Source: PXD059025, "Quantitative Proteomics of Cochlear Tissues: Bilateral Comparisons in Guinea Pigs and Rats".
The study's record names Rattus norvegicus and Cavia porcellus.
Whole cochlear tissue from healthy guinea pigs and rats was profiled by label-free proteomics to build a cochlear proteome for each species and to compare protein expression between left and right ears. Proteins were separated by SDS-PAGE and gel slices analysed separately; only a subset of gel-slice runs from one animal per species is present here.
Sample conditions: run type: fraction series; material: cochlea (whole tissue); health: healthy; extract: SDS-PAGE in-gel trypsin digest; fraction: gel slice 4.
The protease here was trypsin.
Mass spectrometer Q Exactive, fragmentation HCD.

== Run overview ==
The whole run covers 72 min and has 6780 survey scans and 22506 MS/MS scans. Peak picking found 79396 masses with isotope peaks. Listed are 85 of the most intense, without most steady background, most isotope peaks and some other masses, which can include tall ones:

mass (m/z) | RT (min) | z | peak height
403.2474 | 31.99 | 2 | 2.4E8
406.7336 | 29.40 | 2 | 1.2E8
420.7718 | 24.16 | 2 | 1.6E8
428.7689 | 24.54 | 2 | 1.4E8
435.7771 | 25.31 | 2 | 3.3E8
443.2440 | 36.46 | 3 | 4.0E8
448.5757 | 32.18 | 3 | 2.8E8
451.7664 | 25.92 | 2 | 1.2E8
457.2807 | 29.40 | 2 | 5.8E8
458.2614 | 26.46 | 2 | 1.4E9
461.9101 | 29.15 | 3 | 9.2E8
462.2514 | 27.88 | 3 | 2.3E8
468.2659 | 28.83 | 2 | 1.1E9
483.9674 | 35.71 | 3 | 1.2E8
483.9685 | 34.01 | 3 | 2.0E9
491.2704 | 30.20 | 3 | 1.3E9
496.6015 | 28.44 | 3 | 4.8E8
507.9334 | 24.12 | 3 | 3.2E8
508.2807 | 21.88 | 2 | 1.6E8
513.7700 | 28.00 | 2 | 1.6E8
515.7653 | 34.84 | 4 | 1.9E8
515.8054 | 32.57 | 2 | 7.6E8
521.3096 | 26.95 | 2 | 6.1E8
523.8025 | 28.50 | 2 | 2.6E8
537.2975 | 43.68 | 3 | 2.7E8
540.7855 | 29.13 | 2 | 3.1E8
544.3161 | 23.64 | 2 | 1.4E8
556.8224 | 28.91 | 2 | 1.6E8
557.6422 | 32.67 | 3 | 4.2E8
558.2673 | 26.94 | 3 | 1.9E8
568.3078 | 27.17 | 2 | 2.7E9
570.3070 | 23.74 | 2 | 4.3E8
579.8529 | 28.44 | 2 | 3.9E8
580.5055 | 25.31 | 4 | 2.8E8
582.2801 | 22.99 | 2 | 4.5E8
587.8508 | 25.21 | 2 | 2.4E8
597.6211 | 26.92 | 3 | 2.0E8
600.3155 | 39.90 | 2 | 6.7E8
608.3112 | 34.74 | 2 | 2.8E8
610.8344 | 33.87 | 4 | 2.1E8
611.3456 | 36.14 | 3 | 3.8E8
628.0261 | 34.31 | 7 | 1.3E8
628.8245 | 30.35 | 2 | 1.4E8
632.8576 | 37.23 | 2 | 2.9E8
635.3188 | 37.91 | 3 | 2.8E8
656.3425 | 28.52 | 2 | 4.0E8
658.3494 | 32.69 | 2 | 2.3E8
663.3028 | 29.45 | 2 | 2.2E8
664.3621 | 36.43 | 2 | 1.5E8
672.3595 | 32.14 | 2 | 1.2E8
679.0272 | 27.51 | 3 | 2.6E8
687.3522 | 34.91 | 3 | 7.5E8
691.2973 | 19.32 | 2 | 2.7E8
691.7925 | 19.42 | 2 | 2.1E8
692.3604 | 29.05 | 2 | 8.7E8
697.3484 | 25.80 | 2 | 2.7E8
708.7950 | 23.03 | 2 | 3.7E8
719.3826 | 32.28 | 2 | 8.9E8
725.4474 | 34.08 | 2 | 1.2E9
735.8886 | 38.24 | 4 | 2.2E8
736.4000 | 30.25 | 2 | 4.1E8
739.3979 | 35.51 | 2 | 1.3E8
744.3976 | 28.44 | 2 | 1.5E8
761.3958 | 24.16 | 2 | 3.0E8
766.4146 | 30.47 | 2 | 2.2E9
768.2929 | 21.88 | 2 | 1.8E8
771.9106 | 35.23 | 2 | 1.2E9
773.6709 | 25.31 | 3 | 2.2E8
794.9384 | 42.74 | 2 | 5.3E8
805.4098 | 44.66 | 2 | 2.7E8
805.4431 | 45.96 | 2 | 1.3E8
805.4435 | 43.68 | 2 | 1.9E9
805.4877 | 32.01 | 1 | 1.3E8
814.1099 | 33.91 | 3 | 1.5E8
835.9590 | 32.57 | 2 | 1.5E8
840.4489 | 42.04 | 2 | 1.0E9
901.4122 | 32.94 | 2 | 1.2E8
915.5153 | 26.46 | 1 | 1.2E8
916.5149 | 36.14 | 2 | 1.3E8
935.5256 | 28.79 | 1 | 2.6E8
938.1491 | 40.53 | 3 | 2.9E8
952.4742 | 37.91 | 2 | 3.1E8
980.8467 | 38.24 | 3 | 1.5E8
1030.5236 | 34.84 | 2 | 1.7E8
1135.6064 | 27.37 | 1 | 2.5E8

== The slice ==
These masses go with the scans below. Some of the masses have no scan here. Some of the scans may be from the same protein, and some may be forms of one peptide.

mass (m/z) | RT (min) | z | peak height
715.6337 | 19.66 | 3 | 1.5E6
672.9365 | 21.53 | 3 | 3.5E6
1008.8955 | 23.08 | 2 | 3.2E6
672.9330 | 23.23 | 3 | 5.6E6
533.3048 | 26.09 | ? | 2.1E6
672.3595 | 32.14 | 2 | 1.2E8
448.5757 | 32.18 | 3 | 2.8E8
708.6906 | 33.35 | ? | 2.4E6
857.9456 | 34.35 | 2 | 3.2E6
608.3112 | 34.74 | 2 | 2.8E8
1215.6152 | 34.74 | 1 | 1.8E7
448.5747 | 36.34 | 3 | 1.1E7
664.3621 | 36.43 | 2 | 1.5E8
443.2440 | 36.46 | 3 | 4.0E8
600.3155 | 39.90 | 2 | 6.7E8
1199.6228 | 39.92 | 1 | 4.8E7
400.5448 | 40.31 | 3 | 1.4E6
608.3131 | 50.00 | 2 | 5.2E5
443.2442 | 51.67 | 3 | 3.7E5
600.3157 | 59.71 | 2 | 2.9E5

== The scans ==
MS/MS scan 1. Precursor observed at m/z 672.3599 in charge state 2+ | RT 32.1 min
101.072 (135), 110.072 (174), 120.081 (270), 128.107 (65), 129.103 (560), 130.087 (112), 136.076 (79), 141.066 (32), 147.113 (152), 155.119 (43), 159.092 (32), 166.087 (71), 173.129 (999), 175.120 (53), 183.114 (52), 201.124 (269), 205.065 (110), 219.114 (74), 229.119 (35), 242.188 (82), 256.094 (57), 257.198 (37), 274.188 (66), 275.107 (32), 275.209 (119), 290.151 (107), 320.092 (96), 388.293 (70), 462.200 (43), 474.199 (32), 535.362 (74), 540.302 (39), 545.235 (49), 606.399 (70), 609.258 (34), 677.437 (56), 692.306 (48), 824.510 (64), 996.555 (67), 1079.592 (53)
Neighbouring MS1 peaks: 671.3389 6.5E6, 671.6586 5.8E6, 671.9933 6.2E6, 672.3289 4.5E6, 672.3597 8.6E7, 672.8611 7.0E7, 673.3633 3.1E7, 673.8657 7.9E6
What each peak is: a2 173.129 | y1-H2O 129.103 | F immonium 120.081 | b2 201.124 | y1 147.113 | y2 275.209 | y1-NH3 130.087 | int. M[+15.9949]G 205.065 | int. FAA 290.151 | int. M[+15.9949]GD 320.092 | int. LK 242.188 | y4 535.362 | int. FA 219.114 | y3 388.293 | y5 606.399 | y9 996.555 | y7 824.510 | y6 677.437 | y10-CH4SO 1079.592 | b2-H2O 183.114 | y2-H2O 257.198
Candidates, best first: {"TVM[+15.9949]GDFAAFLKK": "99%"}
From: Albumin (ALB, Q6WDN9)

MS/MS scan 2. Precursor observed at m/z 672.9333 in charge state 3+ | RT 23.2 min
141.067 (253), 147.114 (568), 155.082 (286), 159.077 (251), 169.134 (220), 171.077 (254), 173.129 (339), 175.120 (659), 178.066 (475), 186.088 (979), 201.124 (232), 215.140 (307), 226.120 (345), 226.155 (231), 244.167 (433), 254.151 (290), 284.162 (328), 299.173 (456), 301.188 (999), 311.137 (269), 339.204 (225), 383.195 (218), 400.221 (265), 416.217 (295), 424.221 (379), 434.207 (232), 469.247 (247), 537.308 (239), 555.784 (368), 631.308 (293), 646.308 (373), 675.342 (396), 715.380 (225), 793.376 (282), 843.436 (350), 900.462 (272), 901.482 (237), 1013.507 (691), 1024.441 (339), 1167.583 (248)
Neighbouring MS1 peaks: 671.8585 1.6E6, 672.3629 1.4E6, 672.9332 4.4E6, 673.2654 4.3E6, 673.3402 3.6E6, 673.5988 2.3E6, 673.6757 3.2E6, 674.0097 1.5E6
What each peak is: y3 301.188 | y1 147.114 | y2 244.167 | y6 646.308 | y9 1024.441 | y3-NH3 284.162 | y4 416.217 | y7 793.376 | y2-H2O 226.155
Candidates, best first: {"C[+57.0215]C[+57.0215]DADNKEAC[+57.0215]FTEDGPK": "90%"}
From: Albumin (ALB, Q6WDN9)

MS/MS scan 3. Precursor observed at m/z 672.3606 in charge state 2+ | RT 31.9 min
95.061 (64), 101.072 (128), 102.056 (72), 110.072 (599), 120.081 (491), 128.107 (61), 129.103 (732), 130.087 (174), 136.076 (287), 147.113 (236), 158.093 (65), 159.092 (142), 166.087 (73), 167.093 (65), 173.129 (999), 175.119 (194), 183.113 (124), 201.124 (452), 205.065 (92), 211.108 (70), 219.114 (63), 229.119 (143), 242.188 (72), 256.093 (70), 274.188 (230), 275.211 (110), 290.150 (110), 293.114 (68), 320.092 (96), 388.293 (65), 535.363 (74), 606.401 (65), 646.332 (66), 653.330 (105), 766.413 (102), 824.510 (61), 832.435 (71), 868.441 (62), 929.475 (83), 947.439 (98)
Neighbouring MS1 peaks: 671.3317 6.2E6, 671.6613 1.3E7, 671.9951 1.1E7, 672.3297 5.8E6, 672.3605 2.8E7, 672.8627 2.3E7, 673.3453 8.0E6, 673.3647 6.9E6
Same precursor as scan 1 and at about the same time. Recurring here: that scan's b2, y1, y2, y3, y4, y5 and y7.
What each peak is: a2 173.129 | y1-H2O 129.103 | F immonium 120.081 | b2 201.124 | y1 147.113 | y1-NH3 130.087 | b2-H2O 183.113 | y2 275.211 | int. FAA 290.150 | int. M[+15.9949]GD 320.092 | int. M[+15.9949]G 205.065 | y4 535.363 | int. LK 242.188 | y3 388.293 | y5 606.401 | int. FA 219.114 | y7 824.510
Candidates, best first: {"TVM[+15.9949]GDFAAFLKK": "99%"}
From: Albumin (ALB, Q6WDN9)

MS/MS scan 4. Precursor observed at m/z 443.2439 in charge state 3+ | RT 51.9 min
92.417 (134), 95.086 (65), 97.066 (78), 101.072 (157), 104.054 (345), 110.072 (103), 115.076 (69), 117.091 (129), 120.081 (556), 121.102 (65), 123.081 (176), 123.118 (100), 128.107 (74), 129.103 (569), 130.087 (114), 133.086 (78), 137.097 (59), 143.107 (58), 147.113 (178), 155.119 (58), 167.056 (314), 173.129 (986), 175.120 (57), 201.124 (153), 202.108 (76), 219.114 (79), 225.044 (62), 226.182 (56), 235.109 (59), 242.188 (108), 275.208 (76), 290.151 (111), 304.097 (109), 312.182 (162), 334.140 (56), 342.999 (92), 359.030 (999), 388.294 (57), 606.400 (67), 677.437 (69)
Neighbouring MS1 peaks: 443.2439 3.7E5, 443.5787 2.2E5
Compared with scan 1, the neutral mass is about 16.00 Da lighter. Recurring here: that scan's b2, y1, y2, y3, y5 and y6.
What each peak is: a2 173.129 | y1-H2O 129.103 | F immonium 120.081 | M immonium 104.054 | y1 147.113 | b2 201.124 | y1-NH3 130.087 | int. FAA 290.151 | int. MGD 304.097 | y2 275.208 | y6 677.437 | y5 606.400 | y3 388.294 | int. DFA 334.140
Candidates, best first: {"TVMGDFAAFLKK": "99%"}
From: Albumin (ALB, Q6WDN9)

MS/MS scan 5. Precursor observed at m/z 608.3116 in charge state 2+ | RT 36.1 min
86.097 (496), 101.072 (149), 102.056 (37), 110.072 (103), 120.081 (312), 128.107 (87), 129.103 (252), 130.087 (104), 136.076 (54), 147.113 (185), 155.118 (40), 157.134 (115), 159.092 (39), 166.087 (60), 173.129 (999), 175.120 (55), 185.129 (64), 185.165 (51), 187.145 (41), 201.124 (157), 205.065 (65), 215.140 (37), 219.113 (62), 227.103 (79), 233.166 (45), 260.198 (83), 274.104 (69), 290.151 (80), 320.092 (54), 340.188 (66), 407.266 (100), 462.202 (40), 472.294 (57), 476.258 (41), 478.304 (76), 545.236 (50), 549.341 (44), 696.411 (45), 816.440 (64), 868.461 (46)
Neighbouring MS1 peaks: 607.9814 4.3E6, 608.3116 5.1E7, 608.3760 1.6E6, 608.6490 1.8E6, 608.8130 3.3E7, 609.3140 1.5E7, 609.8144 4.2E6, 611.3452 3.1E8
Compared with scan 1, the neutral mass is about 128.10 Da lighter. Shared peaks include scan 1's b2 and y1. Shifted by that mass: that scan's y3 to 260.198 (y2 here), y4 to 407.266 (y3 here), y5 to 478.304 (y4 here), y6 to 549.341 (y5 here), y7 to 696.411 (y6 here).
What each peak is: a2 173.129 | L/I immonium 86.097 | F immonium 120.081 | y1-H2O 129.103 | y1 147.113 | b2 201.124 | y1-NH3 130.087 | y3 407.266 | y2 260.198 | int. FAA 290.151 | y4 478.304 | int. M[+15.9949]G 205.065 | int. FA 219.113 | int. M[+15.9949]GD 320.092 | y8 868.461 | y6 696.411 | y5 549.341
Candidates, best first: {"TVM[+15.9949]GDFAAFLK": "99%"}
From: Albumin (ALB, Q6WDN9)

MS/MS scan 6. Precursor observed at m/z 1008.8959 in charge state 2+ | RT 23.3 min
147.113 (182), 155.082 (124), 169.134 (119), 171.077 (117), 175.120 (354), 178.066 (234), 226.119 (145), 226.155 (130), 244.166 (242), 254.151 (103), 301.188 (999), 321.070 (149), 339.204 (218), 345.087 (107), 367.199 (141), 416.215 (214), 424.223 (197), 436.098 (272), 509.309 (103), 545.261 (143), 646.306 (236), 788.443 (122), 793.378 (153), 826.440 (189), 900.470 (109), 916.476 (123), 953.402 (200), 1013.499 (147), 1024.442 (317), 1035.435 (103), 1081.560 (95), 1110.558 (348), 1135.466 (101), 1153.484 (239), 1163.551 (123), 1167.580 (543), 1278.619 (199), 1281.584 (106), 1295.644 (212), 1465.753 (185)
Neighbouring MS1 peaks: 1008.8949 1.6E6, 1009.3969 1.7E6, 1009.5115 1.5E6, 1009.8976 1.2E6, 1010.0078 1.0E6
Same neutral mass as scan 2, in a different charge state and at about the same time. Recurring here: that scan's y1, y2, y3, y4, y6, y7 and y9.
What each peak is: y3 301.188 | y9 1024.442 | b3 436.098 | y2 244.166 | y10 1153.484 | y6 646.306 | y4 416.215 | y8 953.402 | y1 147.113 | y7 793.378 | b2 321.070 | y5 545.261 | y2-H2O 226.155 | int. GP 155.082 | y11 1281.584 | y10-H2O 1135.466
Candidates, best first: {"C[+57.0215]C[+57.0215]DADNKEAC[+57.0215]FTEDGPK": "99%"}
From: Albumin (ALB, Q6WDN9)

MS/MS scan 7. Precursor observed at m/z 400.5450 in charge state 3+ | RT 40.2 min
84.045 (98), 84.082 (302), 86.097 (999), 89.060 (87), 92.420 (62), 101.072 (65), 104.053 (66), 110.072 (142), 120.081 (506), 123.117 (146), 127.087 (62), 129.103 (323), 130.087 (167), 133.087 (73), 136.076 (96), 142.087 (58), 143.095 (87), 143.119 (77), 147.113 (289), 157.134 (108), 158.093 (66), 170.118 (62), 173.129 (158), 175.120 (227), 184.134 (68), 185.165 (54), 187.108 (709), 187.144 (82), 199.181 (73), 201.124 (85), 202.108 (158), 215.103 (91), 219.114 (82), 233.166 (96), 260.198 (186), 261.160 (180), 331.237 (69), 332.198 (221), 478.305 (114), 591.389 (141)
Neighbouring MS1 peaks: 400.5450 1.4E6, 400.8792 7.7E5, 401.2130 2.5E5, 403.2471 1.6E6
Compared with scan 5, this peptide measures about 16.00 Da lighter. Shared peaks include that scan's b2, y1, y2 and y4.
What each peak is: L/I immonium 86.097 | F immonium 120.081 | y1-H2O 129.103 | K-NH3 immonium 84.082 | y1 147.113 | int. AFL 332.198 | y2 260.198 | y1-NH3 130.087 | a2 173.129 | y4 478.305 | b2 201.124 | M immonium 104.053
Candidates, best first: {"TVMGDFAAFLK": "90%"}
From: Albumin (ALB, Q6WDN9)

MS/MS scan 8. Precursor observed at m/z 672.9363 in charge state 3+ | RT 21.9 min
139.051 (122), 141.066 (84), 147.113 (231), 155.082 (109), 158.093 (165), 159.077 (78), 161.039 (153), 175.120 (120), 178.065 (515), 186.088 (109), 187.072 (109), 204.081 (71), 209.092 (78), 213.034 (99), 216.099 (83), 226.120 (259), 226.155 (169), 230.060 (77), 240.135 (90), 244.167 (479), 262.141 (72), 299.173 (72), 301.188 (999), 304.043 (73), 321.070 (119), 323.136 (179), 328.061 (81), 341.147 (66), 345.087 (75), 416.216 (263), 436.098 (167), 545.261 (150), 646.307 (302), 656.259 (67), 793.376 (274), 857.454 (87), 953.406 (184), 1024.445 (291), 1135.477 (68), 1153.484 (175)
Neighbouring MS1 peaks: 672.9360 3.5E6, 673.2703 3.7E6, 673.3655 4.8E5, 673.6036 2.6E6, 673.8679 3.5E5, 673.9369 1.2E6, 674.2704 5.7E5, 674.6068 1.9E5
Same precursor as scan 2. The peaks in common include that scan's y1, y2, y3, y4, y6, y7 and y9.
What each peak is: y3 301.188 | y2 244.167 | y6 646.307 | y9 1024.445 | y7 793.376 | y4 416.216 | y1 147.113 | y8 953.406 | y10 1153.484 | y2-H2O 226.155 | b3 436.098 | y5 545.261 | b2 321.070 | int. DA 187.072 | int. GP 155.082 | int. DA-CO 159.077 | y10-H2O 1135.477
Candidates, best first: {"C[+57.0215]C[+57.0215]DADNKEAC[+57.0215]FTEDGPK": "99%"}
From: Albumin (ALB, Q6WDN9)

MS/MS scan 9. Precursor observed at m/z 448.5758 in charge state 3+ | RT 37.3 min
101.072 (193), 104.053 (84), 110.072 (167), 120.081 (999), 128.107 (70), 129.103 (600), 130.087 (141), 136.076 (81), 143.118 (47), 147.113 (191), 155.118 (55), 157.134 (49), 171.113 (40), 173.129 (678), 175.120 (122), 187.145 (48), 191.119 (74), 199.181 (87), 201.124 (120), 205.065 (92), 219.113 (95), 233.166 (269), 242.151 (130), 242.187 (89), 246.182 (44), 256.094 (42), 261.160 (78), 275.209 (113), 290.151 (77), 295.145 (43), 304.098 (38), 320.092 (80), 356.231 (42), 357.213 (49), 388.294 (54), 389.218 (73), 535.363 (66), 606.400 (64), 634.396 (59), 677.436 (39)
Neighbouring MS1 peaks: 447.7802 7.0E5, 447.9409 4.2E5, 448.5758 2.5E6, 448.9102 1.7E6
Same neutral mass as scan 1, in a different charge state, but 5 min later. Recurring here: scan 1's b2, y1, y2, y3, y4, y5 and y6.
What each peak is: F immonium 120.081 | a2 173.129 | y1-H2O 129.103 | int. FL-CO 233.166 | y1 147.113 | y1-NH3 130.087 | b2 201.124 | y2 275.209 | int. FA 219.113 | int. M[+15.9949]G 205.065 | int. LK 242.187 | M immonium 104.053 | int. M[+15.9949]GD 320.092 | int. FL 261.160 | int. FAA 290.151 | int. FA-CO 191.119 | y4 535.363 | y5 606.400 | y3 388.294 | y6 677.436
Candidates, best first: {"TVM[+15.9949]GDFAAFLKK": "99%"}
From: Albumin (ALB, Q6WDN9)

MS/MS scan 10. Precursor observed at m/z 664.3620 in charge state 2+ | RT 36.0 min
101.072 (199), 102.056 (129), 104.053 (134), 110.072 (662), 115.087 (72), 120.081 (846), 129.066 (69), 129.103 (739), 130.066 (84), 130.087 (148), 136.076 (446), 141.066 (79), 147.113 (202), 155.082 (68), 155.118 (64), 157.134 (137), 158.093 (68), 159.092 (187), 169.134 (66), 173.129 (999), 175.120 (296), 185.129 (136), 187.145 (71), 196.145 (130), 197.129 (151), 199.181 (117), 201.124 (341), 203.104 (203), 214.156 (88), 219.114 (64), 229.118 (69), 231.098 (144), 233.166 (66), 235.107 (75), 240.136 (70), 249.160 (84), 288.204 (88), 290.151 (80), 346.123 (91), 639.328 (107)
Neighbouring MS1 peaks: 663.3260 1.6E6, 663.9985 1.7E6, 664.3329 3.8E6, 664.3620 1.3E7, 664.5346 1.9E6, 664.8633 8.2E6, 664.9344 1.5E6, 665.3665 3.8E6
What each peak is: a2 173.129 | F immonium 120.081 | y1-H2O 129.103 | b2 201.124 | y1 147.113 | y1-NH3 130.087 | M immonium 104.053 | int. FAA 290.151
Candidates, best first: {"TVMGDFAAFLKK": "60%", "something else": "40%"}
From: Albumin (ALB, Q6WDN9), if the peptide is right

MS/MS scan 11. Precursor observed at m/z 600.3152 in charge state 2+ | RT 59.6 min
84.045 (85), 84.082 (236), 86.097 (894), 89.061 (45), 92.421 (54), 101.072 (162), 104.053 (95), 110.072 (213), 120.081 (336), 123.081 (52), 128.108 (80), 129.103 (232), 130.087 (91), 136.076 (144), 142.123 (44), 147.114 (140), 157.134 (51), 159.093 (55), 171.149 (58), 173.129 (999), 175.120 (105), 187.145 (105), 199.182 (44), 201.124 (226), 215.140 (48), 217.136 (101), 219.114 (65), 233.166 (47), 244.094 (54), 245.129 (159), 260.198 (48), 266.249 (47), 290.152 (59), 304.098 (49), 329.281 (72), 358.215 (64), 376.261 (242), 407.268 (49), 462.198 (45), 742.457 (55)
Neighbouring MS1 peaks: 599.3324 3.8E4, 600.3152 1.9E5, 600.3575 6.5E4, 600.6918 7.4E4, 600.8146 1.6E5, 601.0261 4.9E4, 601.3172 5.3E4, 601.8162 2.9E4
The same neutral mass as scan 7, in a different charge state, but 19 min later. Shared peaks include that scan's b2, y1 and y2.
What each peak is: a2 173.129 | L/I immonium 86.097 | F immonium 120.081 | K-NH3 immonium 84.082 | y1-H2O 129.103 | b2 201.124 | y1 147.114 | M immonium 104.053 | y1-NH3 130.087 | int. FA 219.114 | int. FAA 290.152 | int. MGD 304.098 | y3 407.268 | y2 260.198
Candidates, best first: {"TVMGDFAAFLK": "90%"}
From: Albumin (ALB, Q6WDN9)

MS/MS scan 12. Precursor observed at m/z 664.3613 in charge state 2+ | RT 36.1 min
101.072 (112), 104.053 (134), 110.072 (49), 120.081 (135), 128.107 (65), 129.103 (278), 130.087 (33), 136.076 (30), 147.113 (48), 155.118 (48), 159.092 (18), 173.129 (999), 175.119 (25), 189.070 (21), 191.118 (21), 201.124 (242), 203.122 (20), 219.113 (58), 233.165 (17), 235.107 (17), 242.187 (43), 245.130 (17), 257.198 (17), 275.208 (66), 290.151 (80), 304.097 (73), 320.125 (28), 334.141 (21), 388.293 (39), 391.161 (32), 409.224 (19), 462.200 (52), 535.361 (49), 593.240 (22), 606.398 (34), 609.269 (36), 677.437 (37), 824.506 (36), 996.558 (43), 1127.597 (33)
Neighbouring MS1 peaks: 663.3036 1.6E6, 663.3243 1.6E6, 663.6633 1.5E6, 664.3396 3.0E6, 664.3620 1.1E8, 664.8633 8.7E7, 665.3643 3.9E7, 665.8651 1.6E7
The same neutral mass as scan 4, at another charge, but 16 min earlier. Recurring here: scan 4's b2, y1, y2, y3, y5 and y6.
What each peak is: a2 173.129 | y1-H2O 129.103 | b2 201.124 | F immonium 120.081 | M immonium 104.053 | int. FAA 290.151 | int. MGD 304.097 | y2 275.208 | int. FA 219.113 | y4 535.361 | y1 147.113 | int. LK 242.187 | y9 996.558 | y3 388.293 | y6 677.437 | y7 824.506 | y5 606.398 | y1-NH3 130.087 | y10 1127.597 | int. GDFA 391.161 | int. GDF 320.125 | int. DFA 334.141 | int. FA-CO 191.118 | int. MG 189.070 | y2-H2O 257.198
Candidates, best first: {"TVMGDFAAFLKK": "99%"}
From: Albumin (ALB, Q6WDN9)

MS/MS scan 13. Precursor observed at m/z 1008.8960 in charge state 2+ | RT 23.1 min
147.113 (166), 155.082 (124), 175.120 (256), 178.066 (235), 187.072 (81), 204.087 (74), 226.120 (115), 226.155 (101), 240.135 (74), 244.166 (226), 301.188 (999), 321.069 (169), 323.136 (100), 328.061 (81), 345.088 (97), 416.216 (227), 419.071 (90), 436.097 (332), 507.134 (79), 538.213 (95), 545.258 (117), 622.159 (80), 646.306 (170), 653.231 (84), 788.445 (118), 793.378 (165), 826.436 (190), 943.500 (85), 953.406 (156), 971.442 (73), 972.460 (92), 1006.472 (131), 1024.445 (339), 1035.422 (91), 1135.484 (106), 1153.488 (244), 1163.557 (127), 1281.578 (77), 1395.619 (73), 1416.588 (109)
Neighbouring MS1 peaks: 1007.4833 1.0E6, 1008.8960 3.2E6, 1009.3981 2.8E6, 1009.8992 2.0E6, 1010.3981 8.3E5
Same precursor as scan 6 and at about the same time. Shared peaks include scan 6's y4, y5, y6, y7, y8, y9, y10 and y11.
What each peak is: y3 301.188 | y9 1024.445 | b3 436.097 | y10 1153.488 | y4 416.216 | y2 244.166 | y6 646.306 | b2 321.069 | y1 147.113 | y7 793.378 | y8 953.406 | int. GP 155.082 | y5 545.258 | y10-H2O 1135.484 | y2-H2O 226.155 | int. DA 187.072 | b5 622.159 | b4 507.134 | y11 1281.578 | y12 1395.619
Candidates, best first: {"C[+57.0215]C[+57.0215]DADNKEAC[+57.0215]FTEDGPK": "99%"}
From: Albumin (ALB, Q6WDN9)

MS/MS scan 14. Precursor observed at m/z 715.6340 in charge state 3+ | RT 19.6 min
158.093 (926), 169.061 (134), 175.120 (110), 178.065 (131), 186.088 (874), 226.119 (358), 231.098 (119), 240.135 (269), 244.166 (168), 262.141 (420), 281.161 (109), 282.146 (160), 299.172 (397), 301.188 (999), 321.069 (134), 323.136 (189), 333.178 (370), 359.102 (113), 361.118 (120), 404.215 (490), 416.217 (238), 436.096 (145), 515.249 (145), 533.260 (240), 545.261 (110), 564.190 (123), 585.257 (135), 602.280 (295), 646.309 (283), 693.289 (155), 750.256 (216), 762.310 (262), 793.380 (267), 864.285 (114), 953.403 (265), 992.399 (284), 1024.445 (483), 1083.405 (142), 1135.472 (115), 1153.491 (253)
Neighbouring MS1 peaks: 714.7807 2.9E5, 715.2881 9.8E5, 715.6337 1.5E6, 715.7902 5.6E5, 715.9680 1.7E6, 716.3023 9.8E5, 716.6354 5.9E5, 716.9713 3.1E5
Relative to scan 8, this peptide measures about 128.09 Da heavier. Shared peaks include scan 8's y3, y4, y5, y6, y7, y8, y9 and y10. Shifted by that mass: scan 8's b3 to 564.190 (b4 here).
What each peak is: y3 301.188 | y9 1024.445 | b8 992.399 | y6 646.309 | y7 793.380 | y8 953.403 | y10 1153.491 | y4 416.217 | b6 750.256 | y2 244.166 | int. C[+57.0215]C[+57.0215]D 436.096 | b4 564.190 | int. EAC[+57.0215] 361.118 | y10-H2O 1135.472 | y5 545.261
Candidates, best first: {"KC[+57.0215]C[+57.0215]DADNKEAC[+57.0215]FTEDGPK": "99%"}
From: Albumin (ALB, Q6WDN9)

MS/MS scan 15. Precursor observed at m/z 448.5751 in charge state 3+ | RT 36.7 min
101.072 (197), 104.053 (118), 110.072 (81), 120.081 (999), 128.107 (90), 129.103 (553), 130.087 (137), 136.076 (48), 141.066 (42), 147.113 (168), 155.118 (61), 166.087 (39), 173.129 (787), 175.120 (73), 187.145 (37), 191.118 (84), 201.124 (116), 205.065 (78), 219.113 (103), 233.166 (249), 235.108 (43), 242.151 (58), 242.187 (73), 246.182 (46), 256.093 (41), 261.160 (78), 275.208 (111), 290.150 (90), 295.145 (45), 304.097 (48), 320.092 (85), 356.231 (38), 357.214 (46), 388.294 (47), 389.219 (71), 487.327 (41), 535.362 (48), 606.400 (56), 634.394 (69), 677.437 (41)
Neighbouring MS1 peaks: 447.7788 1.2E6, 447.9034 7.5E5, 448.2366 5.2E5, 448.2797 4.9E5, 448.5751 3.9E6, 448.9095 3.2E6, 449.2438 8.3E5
The same neutral mass as scan 1, at another charge, but 5 min later. The peaks in common include that scan's b2, y1, y2, y3, y4, y5 and y6.
What each peak is: F immonium 120.081 | a2 173.129 | y1-H2O 129.103 | int. FL-CO 233.166 | y1 147.113 | y1-NH3 130.087 | M immonium 104.053 | b2 201.124 | y2 275.208 | int. FA 219.113 | int. FAA 290.150 | int. M[+15.9949]GD 320.092 | int. FA-CO 191.118 | int. FL 261.160 | int. M[+15.9949]G 205.065 | int. LK 242.187 | y5 606.400 | y4 535.362 | y3 388.294 | y6 677.437
Candidates, best first: {"TVM[+15.9949]GDFAAFLKK": "99%"}
From: Albumin (ALB, Q6WDN9)

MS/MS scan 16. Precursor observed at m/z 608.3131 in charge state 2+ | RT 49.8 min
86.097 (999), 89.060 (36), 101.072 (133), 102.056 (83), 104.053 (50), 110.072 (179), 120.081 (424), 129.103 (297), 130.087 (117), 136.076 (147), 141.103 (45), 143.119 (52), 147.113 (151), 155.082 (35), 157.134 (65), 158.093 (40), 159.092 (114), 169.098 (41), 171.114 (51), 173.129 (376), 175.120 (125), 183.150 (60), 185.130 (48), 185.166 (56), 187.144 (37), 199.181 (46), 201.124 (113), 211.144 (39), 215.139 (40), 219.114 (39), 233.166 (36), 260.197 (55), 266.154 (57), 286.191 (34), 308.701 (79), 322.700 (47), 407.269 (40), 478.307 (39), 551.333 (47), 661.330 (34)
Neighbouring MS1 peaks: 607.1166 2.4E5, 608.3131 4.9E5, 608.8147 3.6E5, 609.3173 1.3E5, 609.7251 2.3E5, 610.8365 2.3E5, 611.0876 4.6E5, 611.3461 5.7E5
Same precursor as scan 5, but 14 min later. Recurring here: that scan's b2, y1, y2, y3 and y4.
What each peak is: L/I immonium 86.097 | F immonium 120.081 | a2 173.129 | y1-H2O 129.103 | y1 147.113 | y1-NH3 130.087 | b2 201.124 | y2 260.197 | M immonium 104.053 | y3 407.269 | int. FA 219.114 | y4 478.307
Candidates, best first: {"TVM[+15.9949]GDFAAFLK": "99%"}
From: Albumin (ALB, Q6WDN9)

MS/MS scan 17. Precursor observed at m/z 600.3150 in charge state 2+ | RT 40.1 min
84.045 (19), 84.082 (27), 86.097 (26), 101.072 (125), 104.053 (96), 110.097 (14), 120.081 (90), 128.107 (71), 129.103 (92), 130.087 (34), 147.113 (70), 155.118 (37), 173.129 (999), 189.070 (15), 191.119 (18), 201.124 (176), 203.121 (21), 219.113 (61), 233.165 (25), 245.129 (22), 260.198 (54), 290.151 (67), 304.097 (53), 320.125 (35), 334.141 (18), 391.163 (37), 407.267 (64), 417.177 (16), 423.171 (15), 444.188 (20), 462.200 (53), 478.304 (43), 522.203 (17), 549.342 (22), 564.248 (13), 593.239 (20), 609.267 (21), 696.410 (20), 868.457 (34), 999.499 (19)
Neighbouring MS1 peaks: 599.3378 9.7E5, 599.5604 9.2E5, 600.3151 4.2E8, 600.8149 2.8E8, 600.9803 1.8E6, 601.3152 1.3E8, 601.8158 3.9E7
Same precursor as scan 11, but 19 min earlier. Shared peaks include that scan's b2, y1, y2 and y3.
What each peak is: a2 173.129 | b2 201.124 | M immonium 104.053 | y1-H2O 129.103 | F immonium 120.081 | y1 147.113 | int. FAA 290.151 | y3 407.267 | int. FA 219.113 | y2 260.198 | int. MGD 304.097 | y4 478.304 | int. GDFA 391.163 | int. GDF 320.125 | y8 868.457 | y1-NH3 130.087 | K-NH3 immonium 84.082 | L/I immonium 86.097 | y5 549.342 | y6 696.410 | y9 999.499 | int. DFA 334.141 | int. FA-CO 191.119 | int. MG 189.070
Candidates, best first: {"TVMGDFAAFLK": "99%"}
From: Albumin (ALB, Q6WDN9)

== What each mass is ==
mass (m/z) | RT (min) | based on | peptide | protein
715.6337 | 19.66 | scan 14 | KC[+57.0215]C[+57.0215]DADNKEAC[+57.0215]FTEDGPK | ALB
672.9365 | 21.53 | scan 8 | C[+57.0215]C[+57.0215]DADNKEAC[+57.0215]FTEDGPK | ALB
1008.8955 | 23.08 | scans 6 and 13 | C[+57.0215]C[+57.0215]DADNKEAC[+57.0215]FTEDGPK | ALB
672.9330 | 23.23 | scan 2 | C[+57.0215]C[+57.0215]DADNKEAC[+57.0215]FTEDGPK | ALB
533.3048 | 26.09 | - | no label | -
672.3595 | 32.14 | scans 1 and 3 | TVM[+15.9949]GDFAAFLKK | ALB
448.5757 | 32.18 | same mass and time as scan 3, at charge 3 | TVM[+15.9949]GDFAAFLKK | ALB
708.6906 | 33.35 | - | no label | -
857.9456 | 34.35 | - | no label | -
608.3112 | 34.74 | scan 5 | TVM[+15.9949]GDFAAFLK | ALB
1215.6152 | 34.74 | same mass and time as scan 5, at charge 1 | TVM[+15.9949]GDFAAFLK | ALB
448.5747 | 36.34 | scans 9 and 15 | TVM[+15.9949]GDFAAFLKK | ALB
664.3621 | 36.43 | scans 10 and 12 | TVMGDFAAFLKK | ALB
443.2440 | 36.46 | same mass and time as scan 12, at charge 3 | TVMGDFAAFLKK | ALB
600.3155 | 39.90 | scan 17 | TVMGDFAAFLK | ALB
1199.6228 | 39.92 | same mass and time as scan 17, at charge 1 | TVMGDFAAFLK | ALB
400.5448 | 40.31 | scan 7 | TVMGDFAAFLK | ALB
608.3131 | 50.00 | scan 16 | TVM[+15.9949]GDFAAFLK | ALB
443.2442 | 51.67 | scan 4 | TVMGDFAAFLKK | ALB
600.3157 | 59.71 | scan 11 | TVMGDFAAFLK | ALB

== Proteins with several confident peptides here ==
- Scans 1, 2, 3, 4, 5, 6, 7, 8, 9, 11, 12, 13, 14, 15, 16 and 17: 4 peptides of Albumin (ALB, Q6WDN9). These scans cover residues 570-598 of its 608 residues. Scan 10 may belong here too.